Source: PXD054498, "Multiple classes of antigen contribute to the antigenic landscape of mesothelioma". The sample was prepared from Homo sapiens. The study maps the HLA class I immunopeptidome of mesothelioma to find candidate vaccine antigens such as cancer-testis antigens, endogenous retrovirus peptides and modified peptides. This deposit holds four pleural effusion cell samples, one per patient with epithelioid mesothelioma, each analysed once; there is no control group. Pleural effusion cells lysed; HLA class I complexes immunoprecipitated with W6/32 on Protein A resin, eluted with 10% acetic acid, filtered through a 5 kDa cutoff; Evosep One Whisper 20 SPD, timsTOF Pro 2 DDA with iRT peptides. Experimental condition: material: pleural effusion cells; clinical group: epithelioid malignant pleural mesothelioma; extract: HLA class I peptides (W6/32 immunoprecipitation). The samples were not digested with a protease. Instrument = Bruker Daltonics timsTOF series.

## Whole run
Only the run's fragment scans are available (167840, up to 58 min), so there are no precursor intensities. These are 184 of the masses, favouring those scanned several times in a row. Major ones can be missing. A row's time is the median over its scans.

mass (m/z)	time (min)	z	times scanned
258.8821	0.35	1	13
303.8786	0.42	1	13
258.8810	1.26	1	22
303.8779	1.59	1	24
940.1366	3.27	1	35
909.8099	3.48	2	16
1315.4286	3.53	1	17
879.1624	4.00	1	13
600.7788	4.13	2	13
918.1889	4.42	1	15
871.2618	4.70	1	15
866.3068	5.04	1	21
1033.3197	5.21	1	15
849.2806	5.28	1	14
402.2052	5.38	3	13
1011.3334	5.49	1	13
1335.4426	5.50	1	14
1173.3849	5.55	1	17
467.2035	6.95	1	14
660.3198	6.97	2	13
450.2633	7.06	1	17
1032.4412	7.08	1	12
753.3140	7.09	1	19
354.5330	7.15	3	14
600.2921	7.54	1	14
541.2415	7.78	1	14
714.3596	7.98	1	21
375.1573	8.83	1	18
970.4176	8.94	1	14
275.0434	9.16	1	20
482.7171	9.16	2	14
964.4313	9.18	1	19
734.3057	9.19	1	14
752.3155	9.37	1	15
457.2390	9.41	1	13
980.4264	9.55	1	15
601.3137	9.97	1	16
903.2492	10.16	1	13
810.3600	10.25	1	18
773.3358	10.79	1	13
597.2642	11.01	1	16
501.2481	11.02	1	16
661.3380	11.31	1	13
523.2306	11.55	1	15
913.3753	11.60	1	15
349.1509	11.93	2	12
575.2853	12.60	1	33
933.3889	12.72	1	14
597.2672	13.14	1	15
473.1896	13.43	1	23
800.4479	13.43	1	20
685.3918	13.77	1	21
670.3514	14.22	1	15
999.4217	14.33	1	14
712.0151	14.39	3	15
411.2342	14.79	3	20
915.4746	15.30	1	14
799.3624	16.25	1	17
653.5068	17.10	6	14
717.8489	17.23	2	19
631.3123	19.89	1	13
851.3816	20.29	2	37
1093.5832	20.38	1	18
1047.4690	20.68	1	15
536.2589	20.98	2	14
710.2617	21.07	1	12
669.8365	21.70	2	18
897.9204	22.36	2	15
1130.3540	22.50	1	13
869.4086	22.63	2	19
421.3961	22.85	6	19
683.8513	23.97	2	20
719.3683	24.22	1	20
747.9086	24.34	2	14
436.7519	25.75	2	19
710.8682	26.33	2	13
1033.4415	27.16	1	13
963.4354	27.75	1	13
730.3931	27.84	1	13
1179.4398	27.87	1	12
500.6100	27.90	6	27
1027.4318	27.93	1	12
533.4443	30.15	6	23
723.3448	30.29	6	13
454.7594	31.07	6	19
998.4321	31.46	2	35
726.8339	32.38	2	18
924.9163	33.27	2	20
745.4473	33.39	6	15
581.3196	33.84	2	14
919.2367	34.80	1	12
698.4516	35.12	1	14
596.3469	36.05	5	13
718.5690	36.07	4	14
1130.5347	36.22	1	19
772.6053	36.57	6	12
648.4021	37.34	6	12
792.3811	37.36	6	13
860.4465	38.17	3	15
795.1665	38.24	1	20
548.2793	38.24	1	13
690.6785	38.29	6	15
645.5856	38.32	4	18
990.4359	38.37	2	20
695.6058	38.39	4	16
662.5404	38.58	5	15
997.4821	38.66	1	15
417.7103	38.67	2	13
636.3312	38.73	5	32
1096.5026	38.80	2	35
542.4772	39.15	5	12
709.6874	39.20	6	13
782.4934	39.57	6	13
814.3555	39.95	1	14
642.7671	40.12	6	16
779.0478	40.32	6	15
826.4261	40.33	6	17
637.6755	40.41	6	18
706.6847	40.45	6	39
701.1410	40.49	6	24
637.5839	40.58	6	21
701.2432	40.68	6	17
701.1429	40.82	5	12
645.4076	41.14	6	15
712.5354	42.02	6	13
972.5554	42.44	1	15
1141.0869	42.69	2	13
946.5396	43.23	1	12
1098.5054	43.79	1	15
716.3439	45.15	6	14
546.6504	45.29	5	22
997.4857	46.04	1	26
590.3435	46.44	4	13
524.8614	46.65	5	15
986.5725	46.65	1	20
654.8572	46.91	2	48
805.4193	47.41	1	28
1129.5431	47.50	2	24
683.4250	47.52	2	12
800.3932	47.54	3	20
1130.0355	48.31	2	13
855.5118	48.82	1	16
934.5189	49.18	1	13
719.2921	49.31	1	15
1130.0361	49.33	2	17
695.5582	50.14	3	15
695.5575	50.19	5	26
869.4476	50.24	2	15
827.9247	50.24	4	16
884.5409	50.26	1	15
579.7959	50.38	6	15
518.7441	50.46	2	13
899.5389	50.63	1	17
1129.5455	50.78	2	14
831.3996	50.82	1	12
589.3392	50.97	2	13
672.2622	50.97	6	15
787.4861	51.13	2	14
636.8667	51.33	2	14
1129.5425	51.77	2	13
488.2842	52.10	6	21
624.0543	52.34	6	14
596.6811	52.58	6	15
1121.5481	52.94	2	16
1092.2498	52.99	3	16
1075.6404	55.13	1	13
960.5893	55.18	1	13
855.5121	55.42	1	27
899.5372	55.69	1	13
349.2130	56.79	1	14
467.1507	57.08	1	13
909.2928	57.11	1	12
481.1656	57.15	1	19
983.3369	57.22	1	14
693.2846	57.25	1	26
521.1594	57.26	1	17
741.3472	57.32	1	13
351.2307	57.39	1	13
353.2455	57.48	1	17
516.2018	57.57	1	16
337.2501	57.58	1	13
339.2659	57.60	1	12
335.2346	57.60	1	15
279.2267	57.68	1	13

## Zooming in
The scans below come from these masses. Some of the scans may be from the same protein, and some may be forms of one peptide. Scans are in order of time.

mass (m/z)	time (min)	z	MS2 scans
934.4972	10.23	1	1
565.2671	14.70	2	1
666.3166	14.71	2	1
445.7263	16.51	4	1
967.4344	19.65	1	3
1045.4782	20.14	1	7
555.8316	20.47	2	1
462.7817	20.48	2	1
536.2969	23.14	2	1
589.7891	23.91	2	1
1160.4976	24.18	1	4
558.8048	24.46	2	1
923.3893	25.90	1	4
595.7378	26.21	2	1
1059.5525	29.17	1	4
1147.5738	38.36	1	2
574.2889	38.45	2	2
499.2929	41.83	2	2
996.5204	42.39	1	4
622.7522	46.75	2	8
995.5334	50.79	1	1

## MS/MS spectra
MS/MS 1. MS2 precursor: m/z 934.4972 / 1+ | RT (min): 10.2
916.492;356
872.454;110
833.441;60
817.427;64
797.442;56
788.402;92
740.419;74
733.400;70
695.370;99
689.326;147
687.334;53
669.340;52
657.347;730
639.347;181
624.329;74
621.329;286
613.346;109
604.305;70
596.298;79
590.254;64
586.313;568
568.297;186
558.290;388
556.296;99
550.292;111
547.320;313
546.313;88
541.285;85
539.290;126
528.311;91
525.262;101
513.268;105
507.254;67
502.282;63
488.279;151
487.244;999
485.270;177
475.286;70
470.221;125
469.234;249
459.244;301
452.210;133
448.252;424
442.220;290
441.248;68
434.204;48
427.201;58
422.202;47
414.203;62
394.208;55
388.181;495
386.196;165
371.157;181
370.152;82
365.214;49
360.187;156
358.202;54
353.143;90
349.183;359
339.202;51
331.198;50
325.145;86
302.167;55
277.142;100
Ranked matches: {"TTGQVVAMK": "99%"}
Fragment matches: y3 = 349.183, a4 = 360.187, b4-NH3 = 371.157, int(TGQV) = 386.196, b4 = 388.181, y4 = 448.252, a5 = 459.244, b5-H2O = 469.234, b5-NH3 = 470.221, b5 = 487.244, y5 = 547.320, b6-H2O = 568.297, b6 = 586.313, b7 = 657.347, y8 = 833.441, precursor-H2O = 916.492

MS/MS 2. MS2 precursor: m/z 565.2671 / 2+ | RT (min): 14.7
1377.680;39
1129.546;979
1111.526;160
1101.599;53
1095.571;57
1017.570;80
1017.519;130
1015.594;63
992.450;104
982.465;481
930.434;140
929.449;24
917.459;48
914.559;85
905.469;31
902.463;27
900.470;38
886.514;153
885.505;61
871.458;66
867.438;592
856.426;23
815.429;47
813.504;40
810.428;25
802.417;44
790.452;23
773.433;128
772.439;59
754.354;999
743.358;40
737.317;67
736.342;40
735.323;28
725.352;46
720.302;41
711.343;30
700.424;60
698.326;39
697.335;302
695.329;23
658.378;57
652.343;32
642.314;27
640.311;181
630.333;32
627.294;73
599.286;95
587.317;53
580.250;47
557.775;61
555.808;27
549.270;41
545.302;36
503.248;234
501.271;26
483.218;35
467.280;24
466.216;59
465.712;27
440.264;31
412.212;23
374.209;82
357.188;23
Ranked matches: {"FDLGGHEQAR": "99%"}
Fragment matches: y3-NH3 = 357.188, y3 = 374.209, y9-NH3^2+ = 483.218, y4 = 503.248, a6 = 599.286, b6 = 627.294, y5 = 640.311, y6 = 697.335, y7-H2O = 736.342, y7-NH3 = 737.317, y7 = 754.354, y8 = 867.438, y9 = 982.465, precursor = 1129.546

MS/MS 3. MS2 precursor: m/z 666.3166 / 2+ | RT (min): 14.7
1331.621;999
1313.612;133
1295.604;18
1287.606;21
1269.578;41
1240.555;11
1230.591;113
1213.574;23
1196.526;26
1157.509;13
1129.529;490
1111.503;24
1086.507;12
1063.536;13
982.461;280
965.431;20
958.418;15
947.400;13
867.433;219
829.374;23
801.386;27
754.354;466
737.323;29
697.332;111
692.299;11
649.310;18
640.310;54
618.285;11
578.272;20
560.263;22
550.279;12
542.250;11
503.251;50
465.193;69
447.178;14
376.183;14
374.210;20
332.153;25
Relative to scan 2, this peptide measures about 202.10 Da heavier. Shared peaks include that scan's y3, y4, y5, y6, y7, y8 and y9. Moved by the same mass: scan 2's b6 to 829.374 (b8 here).
Ranked matches: {"TTFDLGGHEQAR": "99%"}
Fragment matches: b3-H2O = 332.153, y3 = 374.210, int(FDL) = 376.183, b4-H2O = 447.178, b4 = 465.193, y4 = 503.251, a5 = 550.279, b5-H2O = 560.263, b5 = 578.272, y5 = 640.310, y6 = 697.332, y7-NH3 = 737.323, y7 = 754.354, a8 = 801.386, b8 = 829.374, y8 = 867.433, b9 = 958.418, y9-NH3 = 965.431, y9 = 982.461, y10-H2O = 1111.503, y10 = 1129.529, b11 = 1157.509, precursor = 1331.621

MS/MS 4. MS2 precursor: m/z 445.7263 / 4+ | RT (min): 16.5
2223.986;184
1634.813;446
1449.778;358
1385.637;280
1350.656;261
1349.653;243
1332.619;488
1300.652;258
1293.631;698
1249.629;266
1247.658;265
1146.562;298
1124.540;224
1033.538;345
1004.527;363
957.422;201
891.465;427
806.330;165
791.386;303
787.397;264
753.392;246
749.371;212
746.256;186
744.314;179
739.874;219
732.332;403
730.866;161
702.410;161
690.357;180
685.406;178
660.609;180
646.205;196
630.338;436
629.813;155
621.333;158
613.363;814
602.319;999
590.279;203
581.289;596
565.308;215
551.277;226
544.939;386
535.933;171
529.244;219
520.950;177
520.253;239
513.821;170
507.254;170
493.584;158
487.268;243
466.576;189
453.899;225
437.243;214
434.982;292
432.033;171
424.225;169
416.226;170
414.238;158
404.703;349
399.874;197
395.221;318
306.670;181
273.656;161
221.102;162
Ranked matches: {"FGPKGFGRGGAESHTFK": "99%"}
Fragment matches: y3 = 395.221, b8^2+ = 424.225, b5 = 487.268, y14^3+ = 493.584, y16^3+ = 544.939, b12^2+ = 581.289, y14-H2O^2+ = 730.866, y14^2+ = 739.874, y11 = 1146.562, y12 = 1293.631, y13-H2O = 1332.619, y13 = 1350.656, b14 = 1385.637

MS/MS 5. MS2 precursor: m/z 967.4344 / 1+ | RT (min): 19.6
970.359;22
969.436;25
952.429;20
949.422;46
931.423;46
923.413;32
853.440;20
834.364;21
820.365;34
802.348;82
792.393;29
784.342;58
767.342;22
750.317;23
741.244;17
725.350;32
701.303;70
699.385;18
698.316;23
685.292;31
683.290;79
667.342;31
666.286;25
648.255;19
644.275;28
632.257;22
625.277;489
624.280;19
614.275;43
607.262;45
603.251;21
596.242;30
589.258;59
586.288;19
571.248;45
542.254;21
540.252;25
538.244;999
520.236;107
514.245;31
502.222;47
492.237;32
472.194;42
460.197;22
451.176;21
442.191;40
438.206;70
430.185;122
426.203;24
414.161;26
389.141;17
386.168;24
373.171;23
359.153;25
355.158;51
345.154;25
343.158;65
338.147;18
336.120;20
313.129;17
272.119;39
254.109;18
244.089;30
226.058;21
Ranked matches: {"DQVSPSSTF": "99%"}
Fragment matches: b2 = 244.089, int(SPS-H2O) = 254.109, int(SPS) = 272.119, b3 = 343.158, int(SPSS) = 359.153, int(PSST) = 373.171, b4 = 430.185, y5-H2O = 520.236, y5 = 538.244, y6-H2O = 607.262, b6 = 614.275, y6 = 625.277, b7-H2O = 683.290, b7 = 701.303, b8-H2O = 784.342, b8 = 802.348, precursor-H2O = 949.422

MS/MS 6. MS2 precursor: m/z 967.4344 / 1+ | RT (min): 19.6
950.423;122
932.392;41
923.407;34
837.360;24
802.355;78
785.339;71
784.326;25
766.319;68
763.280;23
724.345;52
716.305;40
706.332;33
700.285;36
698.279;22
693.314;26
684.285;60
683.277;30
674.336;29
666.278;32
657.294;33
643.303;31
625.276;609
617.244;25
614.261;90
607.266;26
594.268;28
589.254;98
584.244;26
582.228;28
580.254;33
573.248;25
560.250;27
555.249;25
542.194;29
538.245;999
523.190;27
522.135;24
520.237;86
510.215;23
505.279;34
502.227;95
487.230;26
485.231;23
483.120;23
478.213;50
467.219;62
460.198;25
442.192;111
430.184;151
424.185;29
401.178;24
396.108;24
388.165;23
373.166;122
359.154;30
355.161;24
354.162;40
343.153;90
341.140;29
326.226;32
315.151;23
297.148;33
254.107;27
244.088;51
Same precursor as scan 5 and at about the same time. Recurring here: that scan's b2, b3, b4, b6, b8, y5 and y6.
Ranked matches: {"DQVSPSSTF": "99%"}
Fragment matches: b2 = 244.088, a3 = 315.151, b3 = 343.153, y3 = 354.162, int(SPSS) = 359.154, int(PSST) = 373.166, b4 = 430.184, b5-NH3 = 510.215, y5-H2O = 520.237, y5 = 538.245, y6-H2O = 607.266, b6 = 614.261, y6 = 625.276, b7-H2O = 683.277, b7-NH3 = 684.285, y7-H2O = 706.332, y7 = 724.345, b8-H2O = 784.326, b8-NH3 = 785.339, b8 = 802.355, precursor-NH3 = 950.423

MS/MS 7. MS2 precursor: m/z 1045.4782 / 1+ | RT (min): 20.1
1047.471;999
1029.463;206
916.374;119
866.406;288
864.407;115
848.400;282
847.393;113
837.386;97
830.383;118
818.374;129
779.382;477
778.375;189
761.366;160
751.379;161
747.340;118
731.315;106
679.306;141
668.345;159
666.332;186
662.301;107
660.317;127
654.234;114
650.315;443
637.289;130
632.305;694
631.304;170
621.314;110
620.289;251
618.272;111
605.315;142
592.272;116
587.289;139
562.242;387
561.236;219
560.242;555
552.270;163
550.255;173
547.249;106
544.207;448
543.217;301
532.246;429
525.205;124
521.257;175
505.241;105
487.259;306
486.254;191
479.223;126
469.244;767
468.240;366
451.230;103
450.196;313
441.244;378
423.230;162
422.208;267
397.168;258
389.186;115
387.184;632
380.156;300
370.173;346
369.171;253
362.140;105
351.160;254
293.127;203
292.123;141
Ranked matches: {"EVASVYQSY": "99%"}
Fragment matches: b4-H2O = 369.171, b4 = 387.184, y3 = 397.168, b5-H2O = 468.240, b5 = 486.254, y4-NH3 = 543.217, y4 = 560.242, y4 iso1 = 561.236, b6-H2O = 631.304, b8-NH3 = 847.393, b8 = 864.407

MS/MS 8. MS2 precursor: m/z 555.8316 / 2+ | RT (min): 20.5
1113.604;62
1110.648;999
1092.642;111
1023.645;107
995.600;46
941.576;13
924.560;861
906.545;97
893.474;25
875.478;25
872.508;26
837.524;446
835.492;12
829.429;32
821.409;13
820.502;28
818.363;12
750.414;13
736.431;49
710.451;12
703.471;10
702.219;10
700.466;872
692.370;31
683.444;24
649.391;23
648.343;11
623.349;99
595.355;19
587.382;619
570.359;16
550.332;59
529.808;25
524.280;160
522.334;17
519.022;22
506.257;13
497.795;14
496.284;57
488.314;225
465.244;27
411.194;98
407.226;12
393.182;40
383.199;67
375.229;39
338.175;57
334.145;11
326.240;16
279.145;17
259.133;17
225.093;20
Ranked matches: {"SVSHLVLVTR": "99%"}
Fragment matches: int(SH) = 225.093, y2-NH3 = 259.133, int(LVL) = 326.240, int(SHL) = 338.175, y3 = 375.229, a4 = 383.199, b4-H2O = 393.182, b4 = 411.194, y4 = 488.314, a5 = 496.284, b5 = 524.280, y5-NH3 = 570.359, y5 = 587.382, a6 = 595.355, b6 = 623.349, y6-NH3 = 683.444, y6 = 700.466, b7 = 736.431, y7-NH3 = 820.502, b8 = 835.492, y7 = 837.524, y8-H2O = 906.545, y8 = 924.560, precursor = 1110.648

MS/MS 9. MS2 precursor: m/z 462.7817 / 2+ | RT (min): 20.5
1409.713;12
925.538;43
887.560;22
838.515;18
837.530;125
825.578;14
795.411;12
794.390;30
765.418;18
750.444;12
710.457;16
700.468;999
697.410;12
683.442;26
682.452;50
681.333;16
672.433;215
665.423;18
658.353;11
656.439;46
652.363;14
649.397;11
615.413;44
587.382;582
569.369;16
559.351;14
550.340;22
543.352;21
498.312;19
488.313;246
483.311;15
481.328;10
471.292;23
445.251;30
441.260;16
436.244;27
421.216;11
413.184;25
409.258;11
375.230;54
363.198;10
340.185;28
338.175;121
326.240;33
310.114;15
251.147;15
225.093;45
Against scan 8, the neutral mass is about 186.10 Da lighter. Shared peaks include scan 8's y3, y4, y5, y6 and y7. Moved by the same mass: that scan's b4 to 225.093 (b2 here), b5 to 338.175 (b3 here), b7 to 550.340 (b5 here), b8 to 649.397 (b6 here).
Ranked matches: {"SHLVLVTR": "98%"}
Fragment matches: b2 = 225.093, int(HL) = 251.147, int(LVL) = 326.240, b3 = 338.175, y3 = 375.230, y4-NH3 = 471.292, y4 = 488.313, b5 = 550.340, y5-H2O = 569.369, y5 = 587.382, b6 = 649.397, y6-H2O = 682.452, y6-NH3 = 683.442, y6 = 700.468, b7 = 750.444, y7 = 837.530

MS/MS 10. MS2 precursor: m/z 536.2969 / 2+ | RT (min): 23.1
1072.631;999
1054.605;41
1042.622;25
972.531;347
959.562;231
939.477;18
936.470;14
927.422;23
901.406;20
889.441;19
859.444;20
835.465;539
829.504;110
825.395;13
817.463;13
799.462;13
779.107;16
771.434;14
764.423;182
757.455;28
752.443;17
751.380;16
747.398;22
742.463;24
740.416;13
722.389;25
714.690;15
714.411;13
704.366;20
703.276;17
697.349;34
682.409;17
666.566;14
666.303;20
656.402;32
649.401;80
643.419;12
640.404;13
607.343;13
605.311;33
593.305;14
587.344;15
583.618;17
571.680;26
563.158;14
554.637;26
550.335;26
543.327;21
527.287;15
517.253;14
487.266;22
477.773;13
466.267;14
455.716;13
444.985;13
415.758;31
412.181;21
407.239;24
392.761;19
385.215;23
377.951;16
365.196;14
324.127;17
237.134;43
Ranked matches: {"VHADVYRVL": "99%"}
Fragment matches: b2 = 237.134, int(HAD) = 324.127, precursor-H2O^2+ = 527.287, y4 = 550.335, y5 = 649.401, y6-NH3 = 747.398, y6 = 764.423, y7-H2O = 817.463, y7 = 835.465, y8 = 972.531

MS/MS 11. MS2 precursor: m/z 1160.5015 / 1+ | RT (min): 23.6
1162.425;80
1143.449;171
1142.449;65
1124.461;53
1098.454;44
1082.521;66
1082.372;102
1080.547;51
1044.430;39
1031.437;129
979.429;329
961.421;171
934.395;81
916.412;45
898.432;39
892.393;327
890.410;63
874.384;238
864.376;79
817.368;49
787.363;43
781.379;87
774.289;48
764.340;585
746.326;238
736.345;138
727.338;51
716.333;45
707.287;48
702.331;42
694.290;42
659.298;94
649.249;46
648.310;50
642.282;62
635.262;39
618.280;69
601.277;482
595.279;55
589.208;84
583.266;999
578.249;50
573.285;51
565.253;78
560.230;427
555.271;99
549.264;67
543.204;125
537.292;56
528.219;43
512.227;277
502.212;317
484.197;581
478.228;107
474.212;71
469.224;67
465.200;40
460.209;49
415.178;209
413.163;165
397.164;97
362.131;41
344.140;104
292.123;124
Against scan 7, this peptide measures about 115.02 Da heavier. Shared peaks include that scan's y3 and y4. Moved by the same mass: that scan's b4 to 502.212 (b5 here), b5 to 601.277 (b6 here), b8 to 979.429 (b9 here).
Ranked matches: {"DEVASVYQSY": "99%"}
Fragment matches: int(YQ) = 292.123, b3 = 344.140, y3 = 397.164, b4 = 415.178, a5 = 474.212, int(SVYQ) = 478.228, b5-H2O = 484.197, b5 = 502.212, y4 = 560.230, a6 = 573.285, b6-H2O = 583.266, b6 = 601.277, y5-NH3 = 642.282, y5 = 659.298, a7 = 736.345, y6 = 746.326, b7 = 764.340, y7 = 817.368, b8-H2O = 874.384, b8 = 892.393, y8-H2O = 898.432, b9-H2O = 961.421, b9 = 979.429

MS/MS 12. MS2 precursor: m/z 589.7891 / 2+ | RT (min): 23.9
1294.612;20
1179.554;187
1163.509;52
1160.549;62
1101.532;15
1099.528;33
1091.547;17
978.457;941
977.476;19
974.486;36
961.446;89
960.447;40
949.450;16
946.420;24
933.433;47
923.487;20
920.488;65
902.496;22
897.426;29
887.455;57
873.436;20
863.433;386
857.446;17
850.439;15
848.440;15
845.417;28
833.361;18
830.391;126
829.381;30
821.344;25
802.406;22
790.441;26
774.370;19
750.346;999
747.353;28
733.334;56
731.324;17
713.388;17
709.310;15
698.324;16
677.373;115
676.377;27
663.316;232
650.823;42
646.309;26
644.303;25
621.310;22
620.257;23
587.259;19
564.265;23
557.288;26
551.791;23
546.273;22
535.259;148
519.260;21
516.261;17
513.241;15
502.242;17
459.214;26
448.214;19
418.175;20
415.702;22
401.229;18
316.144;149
Ranked matches: {"SIDISQSRSW": "99%"}
Fragment matches: b3 = 316.144, b5 = 516.261, y4 = 535.259, y9^2+ = 546.273, y5 = 663.316, y6-NH3 = 733.334, y6 = 750.346, y7-H2O = 845.417, y7 = 863.433, b8 = 887.455, y8-H2O = 960.447, y8-NH3 = 961.446, b9 = 974.486, y8 = 978.457, y9 = 1091.547

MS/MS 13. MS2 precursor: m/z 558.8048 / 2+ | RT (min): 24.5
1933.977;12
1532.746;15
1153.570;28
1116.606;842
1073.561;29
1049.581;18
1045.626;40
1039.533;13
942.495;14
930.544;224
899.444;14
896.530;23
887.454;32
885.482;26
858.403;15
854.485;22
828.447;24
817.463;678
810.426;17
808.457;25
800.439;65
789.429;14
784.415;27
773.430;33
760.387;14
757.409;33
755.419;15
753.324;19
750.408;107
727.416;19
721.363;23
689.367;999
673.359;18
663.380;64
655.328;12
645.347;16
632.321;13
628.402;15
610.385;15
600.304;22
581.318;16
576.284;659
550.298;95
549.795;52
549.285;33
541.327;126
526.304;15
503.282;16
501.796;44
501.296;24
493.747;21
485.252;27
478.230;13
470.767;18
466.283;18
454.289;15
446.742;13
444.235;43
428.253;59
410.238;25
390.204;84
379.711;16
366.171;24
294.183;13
Ranked matches: {"DAIKLWTNR": "99%"}
Fragment matches: y3 = 390.204, b4-H2O = 410.238, b4 = 428.253, y8^2+ = 501.296, b5 = 541.327, precursor-H2O^2+ = 549.795, precursor-NH3^2+ = 550.298, y4 = 576.284, y5 = 689.367, b6 = 727.416, y6-NH3 = 800.439, b7-H2O = 810.426, y6 = 817.463, b7 = 828.447, y7 = 930.544, b8 = 942.495, precursor = 1116.606

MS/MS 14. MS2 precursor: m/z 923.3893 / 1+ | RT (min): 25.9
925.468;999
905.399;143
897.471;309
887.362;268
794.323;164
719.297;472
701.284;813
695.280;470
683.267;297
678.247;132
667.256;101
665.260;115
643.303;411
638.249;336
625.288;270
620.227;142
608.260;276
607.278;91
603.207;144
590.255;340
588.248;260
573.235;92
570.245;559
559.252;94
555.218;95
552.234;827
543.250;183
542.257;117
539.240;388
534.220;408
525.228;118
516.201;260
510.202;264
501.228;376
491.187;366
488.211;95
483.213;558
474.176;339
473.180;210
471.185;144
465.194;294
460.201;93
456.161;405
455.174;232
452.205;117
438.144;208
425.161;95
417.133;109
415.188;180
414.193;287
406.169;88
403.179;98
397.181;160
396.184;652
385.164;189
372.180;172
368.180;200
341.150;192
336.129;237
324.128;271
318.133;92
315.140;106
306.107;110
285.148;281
Ranked matches: {"EVGQSSMW": "99%"}
Fragment matches: int(VGQ) = 285.148, int(SSM) = 306.107, y2 = 336.129, int(VGQS) = 372.180, b4-H2O = 396.184, b4-NH3 = 397.181, b4 = 414.193, b5-H2O = 483.213, b5 = 501.228, y4 = 510.202, b6-H2O = 570.245, b6 = 588.248, y5-H2O = 620.227, y5 = 638.249, y6-NH3 = 678.247, y6 = 695.280, b7-H2O = 701.284, b7 = 719.297, y7 = 794.323, precursor-H2O = 905.399

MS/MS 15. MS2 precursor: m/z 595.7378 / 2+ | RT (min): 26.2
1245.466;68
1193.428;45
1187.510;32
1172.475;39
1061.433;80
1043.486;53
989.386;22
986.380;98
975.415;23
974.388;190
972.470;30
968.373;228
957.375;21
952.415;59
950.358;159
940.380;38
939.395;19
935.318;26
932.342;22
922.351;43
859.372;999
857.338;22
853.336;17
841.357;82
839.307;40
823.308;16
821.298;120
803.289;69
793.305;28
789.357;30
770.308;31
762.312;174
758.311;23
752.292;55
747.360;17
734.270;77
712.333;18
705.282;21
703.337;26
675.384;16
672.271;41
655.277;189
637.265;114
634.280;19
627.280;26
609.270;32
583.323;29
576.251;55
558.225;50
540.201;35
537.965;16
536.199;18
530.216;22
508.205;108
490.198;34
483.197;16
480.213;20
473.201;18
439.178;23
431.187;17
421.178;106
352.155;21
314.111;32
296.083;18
Ranked matches: {"ESDPGEHSFW": "99%"}
Fragment matches: y2 = 352.155, y3-H2O = 421.178, y3 = 439.178, int(PGEHS) = 508.205, y4-H2O = 558.225, y4 = 576.251, int(PGEHSF) = 655.277, y5 = 705.282, b7-H2O = 734.270, b7 = 752.292, y6 = 762.312, b8-H2O = 821.298, b8 = 839.307, y7-H2O = 841.357, y7 = 859.372, b9-H2O = 968.373, y8 = 974.388, b9 = 986.380, y9 = 1061.433

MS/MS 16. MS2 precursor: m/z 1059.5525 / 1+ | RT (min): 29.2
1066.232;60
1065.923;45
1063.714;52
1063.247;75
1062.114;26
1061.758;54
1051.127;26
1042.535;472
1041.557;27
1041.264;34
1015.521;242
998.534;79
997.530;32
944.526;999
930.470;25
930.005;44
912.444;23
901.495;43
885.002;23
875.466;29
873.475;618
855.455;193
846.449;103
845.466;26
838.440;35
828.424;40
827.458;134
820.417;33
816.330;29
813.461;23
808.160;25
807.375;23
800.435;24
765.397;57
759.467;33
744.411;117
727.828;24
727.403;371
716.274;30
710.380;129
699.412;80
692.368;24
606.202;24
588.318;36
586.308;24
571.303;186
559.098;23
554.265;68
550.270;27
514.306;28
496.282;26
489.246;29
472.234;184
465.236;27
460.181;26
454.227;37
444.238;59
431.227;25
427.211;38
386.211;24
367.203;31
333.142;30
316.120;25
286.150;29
Ranked matches: {"DVTGVVRQW": "99%"}
Fragment matches: a5 = 444.238, b5-H2O = 454.227, b5 = 472.234, y3 = 489.246, b6 = 571.303, y4 = 588.318, a7 = 699.412, b7-NH3 = 710.380, b7 = 727.403, y6 = 744.411, y7-H2O = 827.458, y7-NH3 = 828.424, b8-NH3 = 838.440, y7 = 845.466, b8 = 855.455, y8 = 944.526, precursor-H2O = 1041.557, precursor-NH3 = 1042.535

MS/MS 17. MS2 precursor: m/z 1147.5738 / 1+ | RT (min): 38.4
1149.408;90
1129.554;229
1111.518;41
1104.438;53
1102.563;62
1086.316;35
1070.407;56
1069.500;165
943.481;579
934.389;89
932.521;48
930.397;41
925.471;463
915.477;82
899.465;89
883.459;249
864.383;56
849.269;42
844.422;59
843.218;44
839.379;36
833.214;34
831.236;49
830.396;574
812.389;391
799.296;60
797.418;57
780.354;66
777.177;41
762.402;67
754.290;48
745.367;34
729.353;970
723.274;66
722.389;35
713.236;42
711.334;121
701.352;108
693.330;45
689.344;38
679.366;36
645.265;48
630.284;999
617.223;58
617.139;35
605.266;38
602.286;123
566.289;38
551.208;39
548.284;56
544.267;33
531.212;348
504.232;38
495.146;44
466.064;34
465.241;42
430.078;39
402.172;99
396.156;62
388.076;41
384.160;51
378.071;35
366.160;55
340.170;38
Ranked matches: {"YTHEVVTLW": "99%"}
Fragment matches: b3 = 402.172, int(HEVV) = 465.241, b4 = 531.212, a5 = 602.286, b5 = 630.284, a6 = 701.352, b6-H2O = 711.334, b6 = 729.353, b7-H2O = 812.389, b7 = 830.396, y7 = 883.459, a8 = 915.477, b8-H2O = 925.471, b8 = 943.481, precursor-H2O = 1129.554

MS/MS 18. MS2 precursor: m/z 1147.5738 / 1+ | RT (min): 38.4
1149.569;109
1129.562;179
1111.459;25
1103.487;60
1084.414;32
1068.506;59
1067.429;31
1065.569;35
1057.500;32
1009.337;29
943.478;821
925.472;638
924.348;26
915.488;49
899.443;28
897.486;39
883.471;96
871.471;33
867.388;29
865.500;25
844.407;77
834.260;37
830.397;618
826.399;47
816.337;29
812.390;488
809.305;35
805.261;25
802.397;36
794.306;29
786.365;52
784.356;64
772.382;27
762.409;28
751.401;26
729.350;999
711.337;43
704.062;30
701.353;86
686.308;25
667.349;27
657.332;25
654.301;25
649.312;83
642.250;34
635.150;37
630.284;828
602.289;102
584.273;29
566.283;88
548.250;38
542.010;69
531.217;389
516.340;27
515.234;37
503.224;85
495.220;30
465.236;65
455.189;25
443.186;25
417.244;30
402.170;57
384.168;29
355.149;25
The same precursor as scan 17 and at about the same time. Recurring here: scan 17's b3, b4, b5, b6, b7, b8 and y7.
Ranked matches: {"YTHEVVTLW": "99%"}
Fragment matches: b3 = 402.170, int(HEVV) = 465.236, a4 = 503.224, b4 = 531.217, a5 = 602.289, b5 = 630.284, a6 = 701.353, b6-H2O = 711.337, b6 = 729.350, a7 = 802.397, b7-H2O = 812.390, b7 = 830.397, y7 = 883.471, a8 = 915.488, b8-H2O = 925.472, b8 = 943.478, precursor-H2O = 1129.562

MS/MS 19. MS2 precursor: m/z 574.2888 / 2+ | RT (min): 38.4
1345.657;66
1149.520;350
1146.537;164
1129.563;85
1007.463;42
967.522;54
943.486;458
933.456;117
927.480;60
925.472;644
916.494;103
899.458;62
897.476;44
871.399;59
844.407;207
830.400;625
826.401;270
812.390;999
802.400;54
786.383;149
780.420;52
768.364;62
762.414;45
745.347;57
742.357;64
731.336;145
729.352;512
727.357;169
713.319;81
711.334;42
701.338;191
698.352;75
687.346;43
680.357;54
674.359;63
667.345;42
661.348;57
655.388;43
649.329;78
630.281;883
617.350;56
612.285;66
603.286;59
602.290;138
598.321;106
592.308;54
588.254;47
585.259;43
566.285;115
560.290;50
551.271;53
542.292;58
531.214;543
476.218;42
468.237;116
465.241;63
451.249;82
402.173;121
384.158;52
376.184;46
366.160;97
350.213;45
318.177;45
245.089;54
Same neutral mass as scan 17, in a different charge state and at about the same time. The peaks in common include scan 17's b3, b4, b5, b6, b7 and b8.
Ranked matches: {"YTHEVVTLW": "99%"}
Fragment matches: y2 = 318.177, b3-H2O = 384.158, b3 = 402.173, int(HEVV) = 465.241, b4 = 531.214, a5 = 602.290, a5 iso1 = 603.286, b5-H2O = 612.285, y5 = 617.350, b5 = 630.281, b6-H2O = 711.334, b6 = 729.352, a7 = 802.400, b7-H2O = 812.390, b7 = 830.400, b8-H2O = 925.472, b8 = 943.486

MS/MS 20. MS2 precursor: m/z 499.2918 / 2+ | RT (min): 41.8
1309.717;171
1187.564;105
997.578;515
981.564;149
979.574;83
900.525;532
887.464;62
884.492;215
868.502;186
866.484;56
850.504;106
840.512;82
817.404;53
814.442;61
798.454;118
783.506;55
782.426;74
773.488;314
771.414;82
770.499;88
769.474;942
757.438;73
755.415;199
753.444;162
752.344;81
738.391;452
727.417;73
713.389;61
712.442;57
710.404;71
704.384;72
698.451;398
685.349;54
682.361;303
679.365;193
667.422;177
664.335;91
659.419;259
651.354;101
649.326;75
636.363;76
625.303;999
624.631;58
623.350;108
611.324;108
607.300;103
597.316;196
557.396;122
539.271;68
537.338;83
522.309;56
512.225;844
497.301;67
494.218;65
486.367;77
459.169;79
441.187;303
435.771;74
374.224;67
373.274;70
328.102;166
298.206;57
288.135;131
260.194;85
Ranked matches: {"SHCIAILKI": "99%"}
Fragment matches: y2 = 260.194, int(CIA) = 288.135, int(IAI) = 298.206, b3 = 328.102, y3 = 373.274, b4 = 441.187, y4 = 486.367, b5-H2O = 494.218, b5 = 512.225, y5 = 557.396, a6 = 597.316, b6-H2O = 607.300, b6 = 625.303, a7 = 710.404, b7 = 738.391, y7 = 773.488, b8 = 866.484, precursor = 997.578

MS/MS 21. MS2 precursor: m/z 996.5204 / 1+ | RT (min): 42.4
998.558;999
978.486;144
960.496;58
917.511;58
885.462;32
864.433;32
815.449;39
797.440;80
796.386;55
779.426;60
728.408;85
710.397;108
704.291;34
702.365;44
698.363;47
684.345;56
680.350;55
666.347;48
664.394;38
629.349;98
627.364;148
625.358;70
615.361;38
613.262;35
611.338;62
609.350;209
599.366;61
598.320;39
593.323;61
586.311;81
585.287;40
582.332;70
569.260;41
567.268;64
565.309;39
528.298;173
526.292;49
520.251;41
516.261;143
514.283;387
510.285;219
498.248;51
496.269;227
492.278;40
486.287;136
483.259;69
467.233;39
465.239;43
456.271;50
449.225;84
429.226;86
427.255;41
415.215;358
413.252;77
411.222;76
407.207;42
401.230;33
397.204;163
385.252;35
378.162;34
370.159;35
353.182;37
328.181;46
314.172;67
Ranked matches: {"TVVDVLTSY": "99%"}
Fragment matches: int(VVD) = 314.172, int(DVL) = 328.181, y3 = 370.159, b4-H2O = 397.204, int(VLTS) = 401.230, b4 = 415.215, int(VDVL) = 427.255, int(DVLT) = 429.226, y4-H2O = 465.239, a5 = 486.287, b5-H2O = 496.269, b5 = 514.283, a6 = 599.366, b6-H2O = 609.350, b6 = 627.364, b7-H2O = 710.397, b7 = 728.408, y7 = 796.386, b8-H2O = 797.440, b8 = 815.449, precursor-H2O = 978.486

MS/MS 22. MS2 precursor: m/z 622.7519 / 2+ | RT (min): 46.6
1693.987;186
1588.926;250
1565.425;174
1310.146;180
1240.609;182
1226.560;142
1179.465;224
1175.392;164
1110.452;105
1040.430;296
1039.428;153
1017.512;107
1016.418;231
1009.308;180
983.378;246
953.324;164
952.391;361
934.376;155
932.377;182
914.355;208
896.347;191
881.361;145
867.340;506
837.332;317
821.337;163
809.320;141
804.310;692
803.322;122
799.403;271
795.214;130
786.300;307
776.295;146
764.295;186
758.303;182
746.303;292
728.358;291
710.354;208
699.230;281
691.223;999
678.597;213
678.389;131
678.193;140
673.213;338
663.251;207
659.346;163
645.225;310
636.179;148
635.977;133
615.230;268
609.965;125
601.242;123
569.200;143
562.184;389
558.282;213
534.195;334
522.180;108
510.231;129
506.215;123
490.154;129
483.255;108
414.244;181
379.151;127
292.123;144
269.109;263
Ranked matches: no peptide assigned

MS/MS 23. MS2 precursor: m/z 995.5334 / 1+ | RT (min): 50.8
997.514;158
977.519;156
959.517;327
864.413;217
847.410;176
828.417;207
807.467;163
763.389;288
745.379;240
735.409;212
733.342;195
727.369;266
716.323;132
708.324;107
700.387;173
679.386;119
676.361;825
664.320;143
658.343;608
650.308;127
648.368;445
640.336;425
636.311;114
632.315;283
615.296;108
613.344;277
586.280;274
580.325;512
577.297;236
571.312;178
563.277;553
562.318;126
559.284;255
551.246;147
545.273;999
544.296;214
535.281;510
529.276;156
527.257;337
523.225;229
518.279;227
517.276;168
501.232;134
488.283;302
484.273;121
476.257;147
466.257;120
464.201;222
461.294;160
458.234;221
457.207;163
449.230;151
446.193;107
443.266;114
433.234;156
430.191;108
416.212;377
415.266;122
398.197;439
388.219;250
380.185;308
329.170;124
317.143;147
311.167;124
Ranked matches: {"STAGVFLSTL": "99%"}
Fragment matches: b4 = 317.143, a5 = 388.219, b5-H2O = 398.197, b5 = 416.212, int(FLST) = 449.230, a6 = 535.281, b6-H2O = 545.273, y5-H2O = 562.318, b6 = 563.277, y5 = 580.325, a7 = 648.368, b7-H2O = 658.343, b7 = 676.361, y6 = 679.386, b8-H2O = 745.379, b8 = 763.389, y8 = 807.467, b9 = 864.413, precursor-H2O = 977.519

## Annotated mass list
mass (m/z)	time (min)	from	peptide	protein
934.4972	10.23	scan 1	TTGQVVAMK	CDK1
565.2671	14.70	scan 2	FDLGGHEQAR	SAR1A
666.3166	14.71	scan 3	TTFDLGGHEQAR	SAR1A
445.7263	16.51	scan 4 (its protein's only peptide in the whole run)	FGPKGFGRGGAESHTFK	CRIP1 (rests on one peptide)
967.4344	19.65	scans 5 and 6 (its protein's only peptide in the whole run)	DQVSPSSTF	ARRB2 (rests on one peptide)
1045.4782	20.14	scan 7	EVASVYQSY	MAVS
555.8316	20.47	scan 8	SVSHLVLVTR	TMEM98
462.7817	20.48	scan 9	SHLVLVTR	TMEM98
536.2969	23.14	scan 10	VHADVYRVL	NCAPH
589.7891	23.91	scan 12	SIDISQSRSW	PRR11
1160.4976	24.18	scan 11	DEVASVYQSY	MAVS
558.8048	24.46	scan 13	DAIKLWTNR	PRR11
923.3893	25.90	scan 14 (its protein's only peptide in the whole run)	EVGQSSMW	BRD1 (rests on one peptide)
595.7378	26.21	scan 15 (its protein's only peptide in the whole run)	ESDPGEHSFW	SLC18B1 (rests on one peptide)
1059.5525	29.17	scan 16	DVTGVVRQW	TGFB1
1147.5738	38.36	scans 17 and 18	YTHEVVTLW	CDK1 (or a close relative)
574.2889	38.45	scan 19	YTHEVVTLW	CDK1 (or a close relative)
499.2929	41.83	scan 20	SHCIAILKI	TMEM98
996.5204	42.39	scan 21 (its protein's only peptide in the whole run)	TVVDVLTSY	INVS (rests on one peptide)
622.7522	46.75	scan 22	unknown	-
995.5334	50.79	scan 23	STAGVFLSTL	NCAPH

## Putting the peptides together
- Scans 1, 17, 18 and 19: 2 peptides of Cyclin-dependent kinase 1 (CDK1, P06493). These scans cover residues 25-33 and 160-168 of its 297 residues. 1 of the peptides could also come from a close relative.
- Scans 2 and 3: 2 peptides of Small COPII coat GTPase SAR1A (SAR1A, Q9NR31). These scans cover residues 72-83 of its 198 residues.
- Scans 7 and 11: 2 peptides of Mitochondrial antiviral-signaling protein (MAVS, Q7Z434). These scans cover residues 86-95 of its 540 residues.
- Scans 8, 9 and 20: 3 peptides of Transmembrane protein 98 (TMEM98, Q9Y2Y6). These scans cover residues 92-100 and 165-174 of its 226 residues.
- Scans 10 and 23: 2 peptides of Condensin complex subunit 2 (NCAPH, Q15003). These scans cover residues 172-180 and 256-265 of its 741 residues.
- Scans 12 and 13: 2 peptides of Proline-rich protein 11 (PRR11, Q96HE9). These scans cover residues 48-57 and 71-79 of its 360 residues.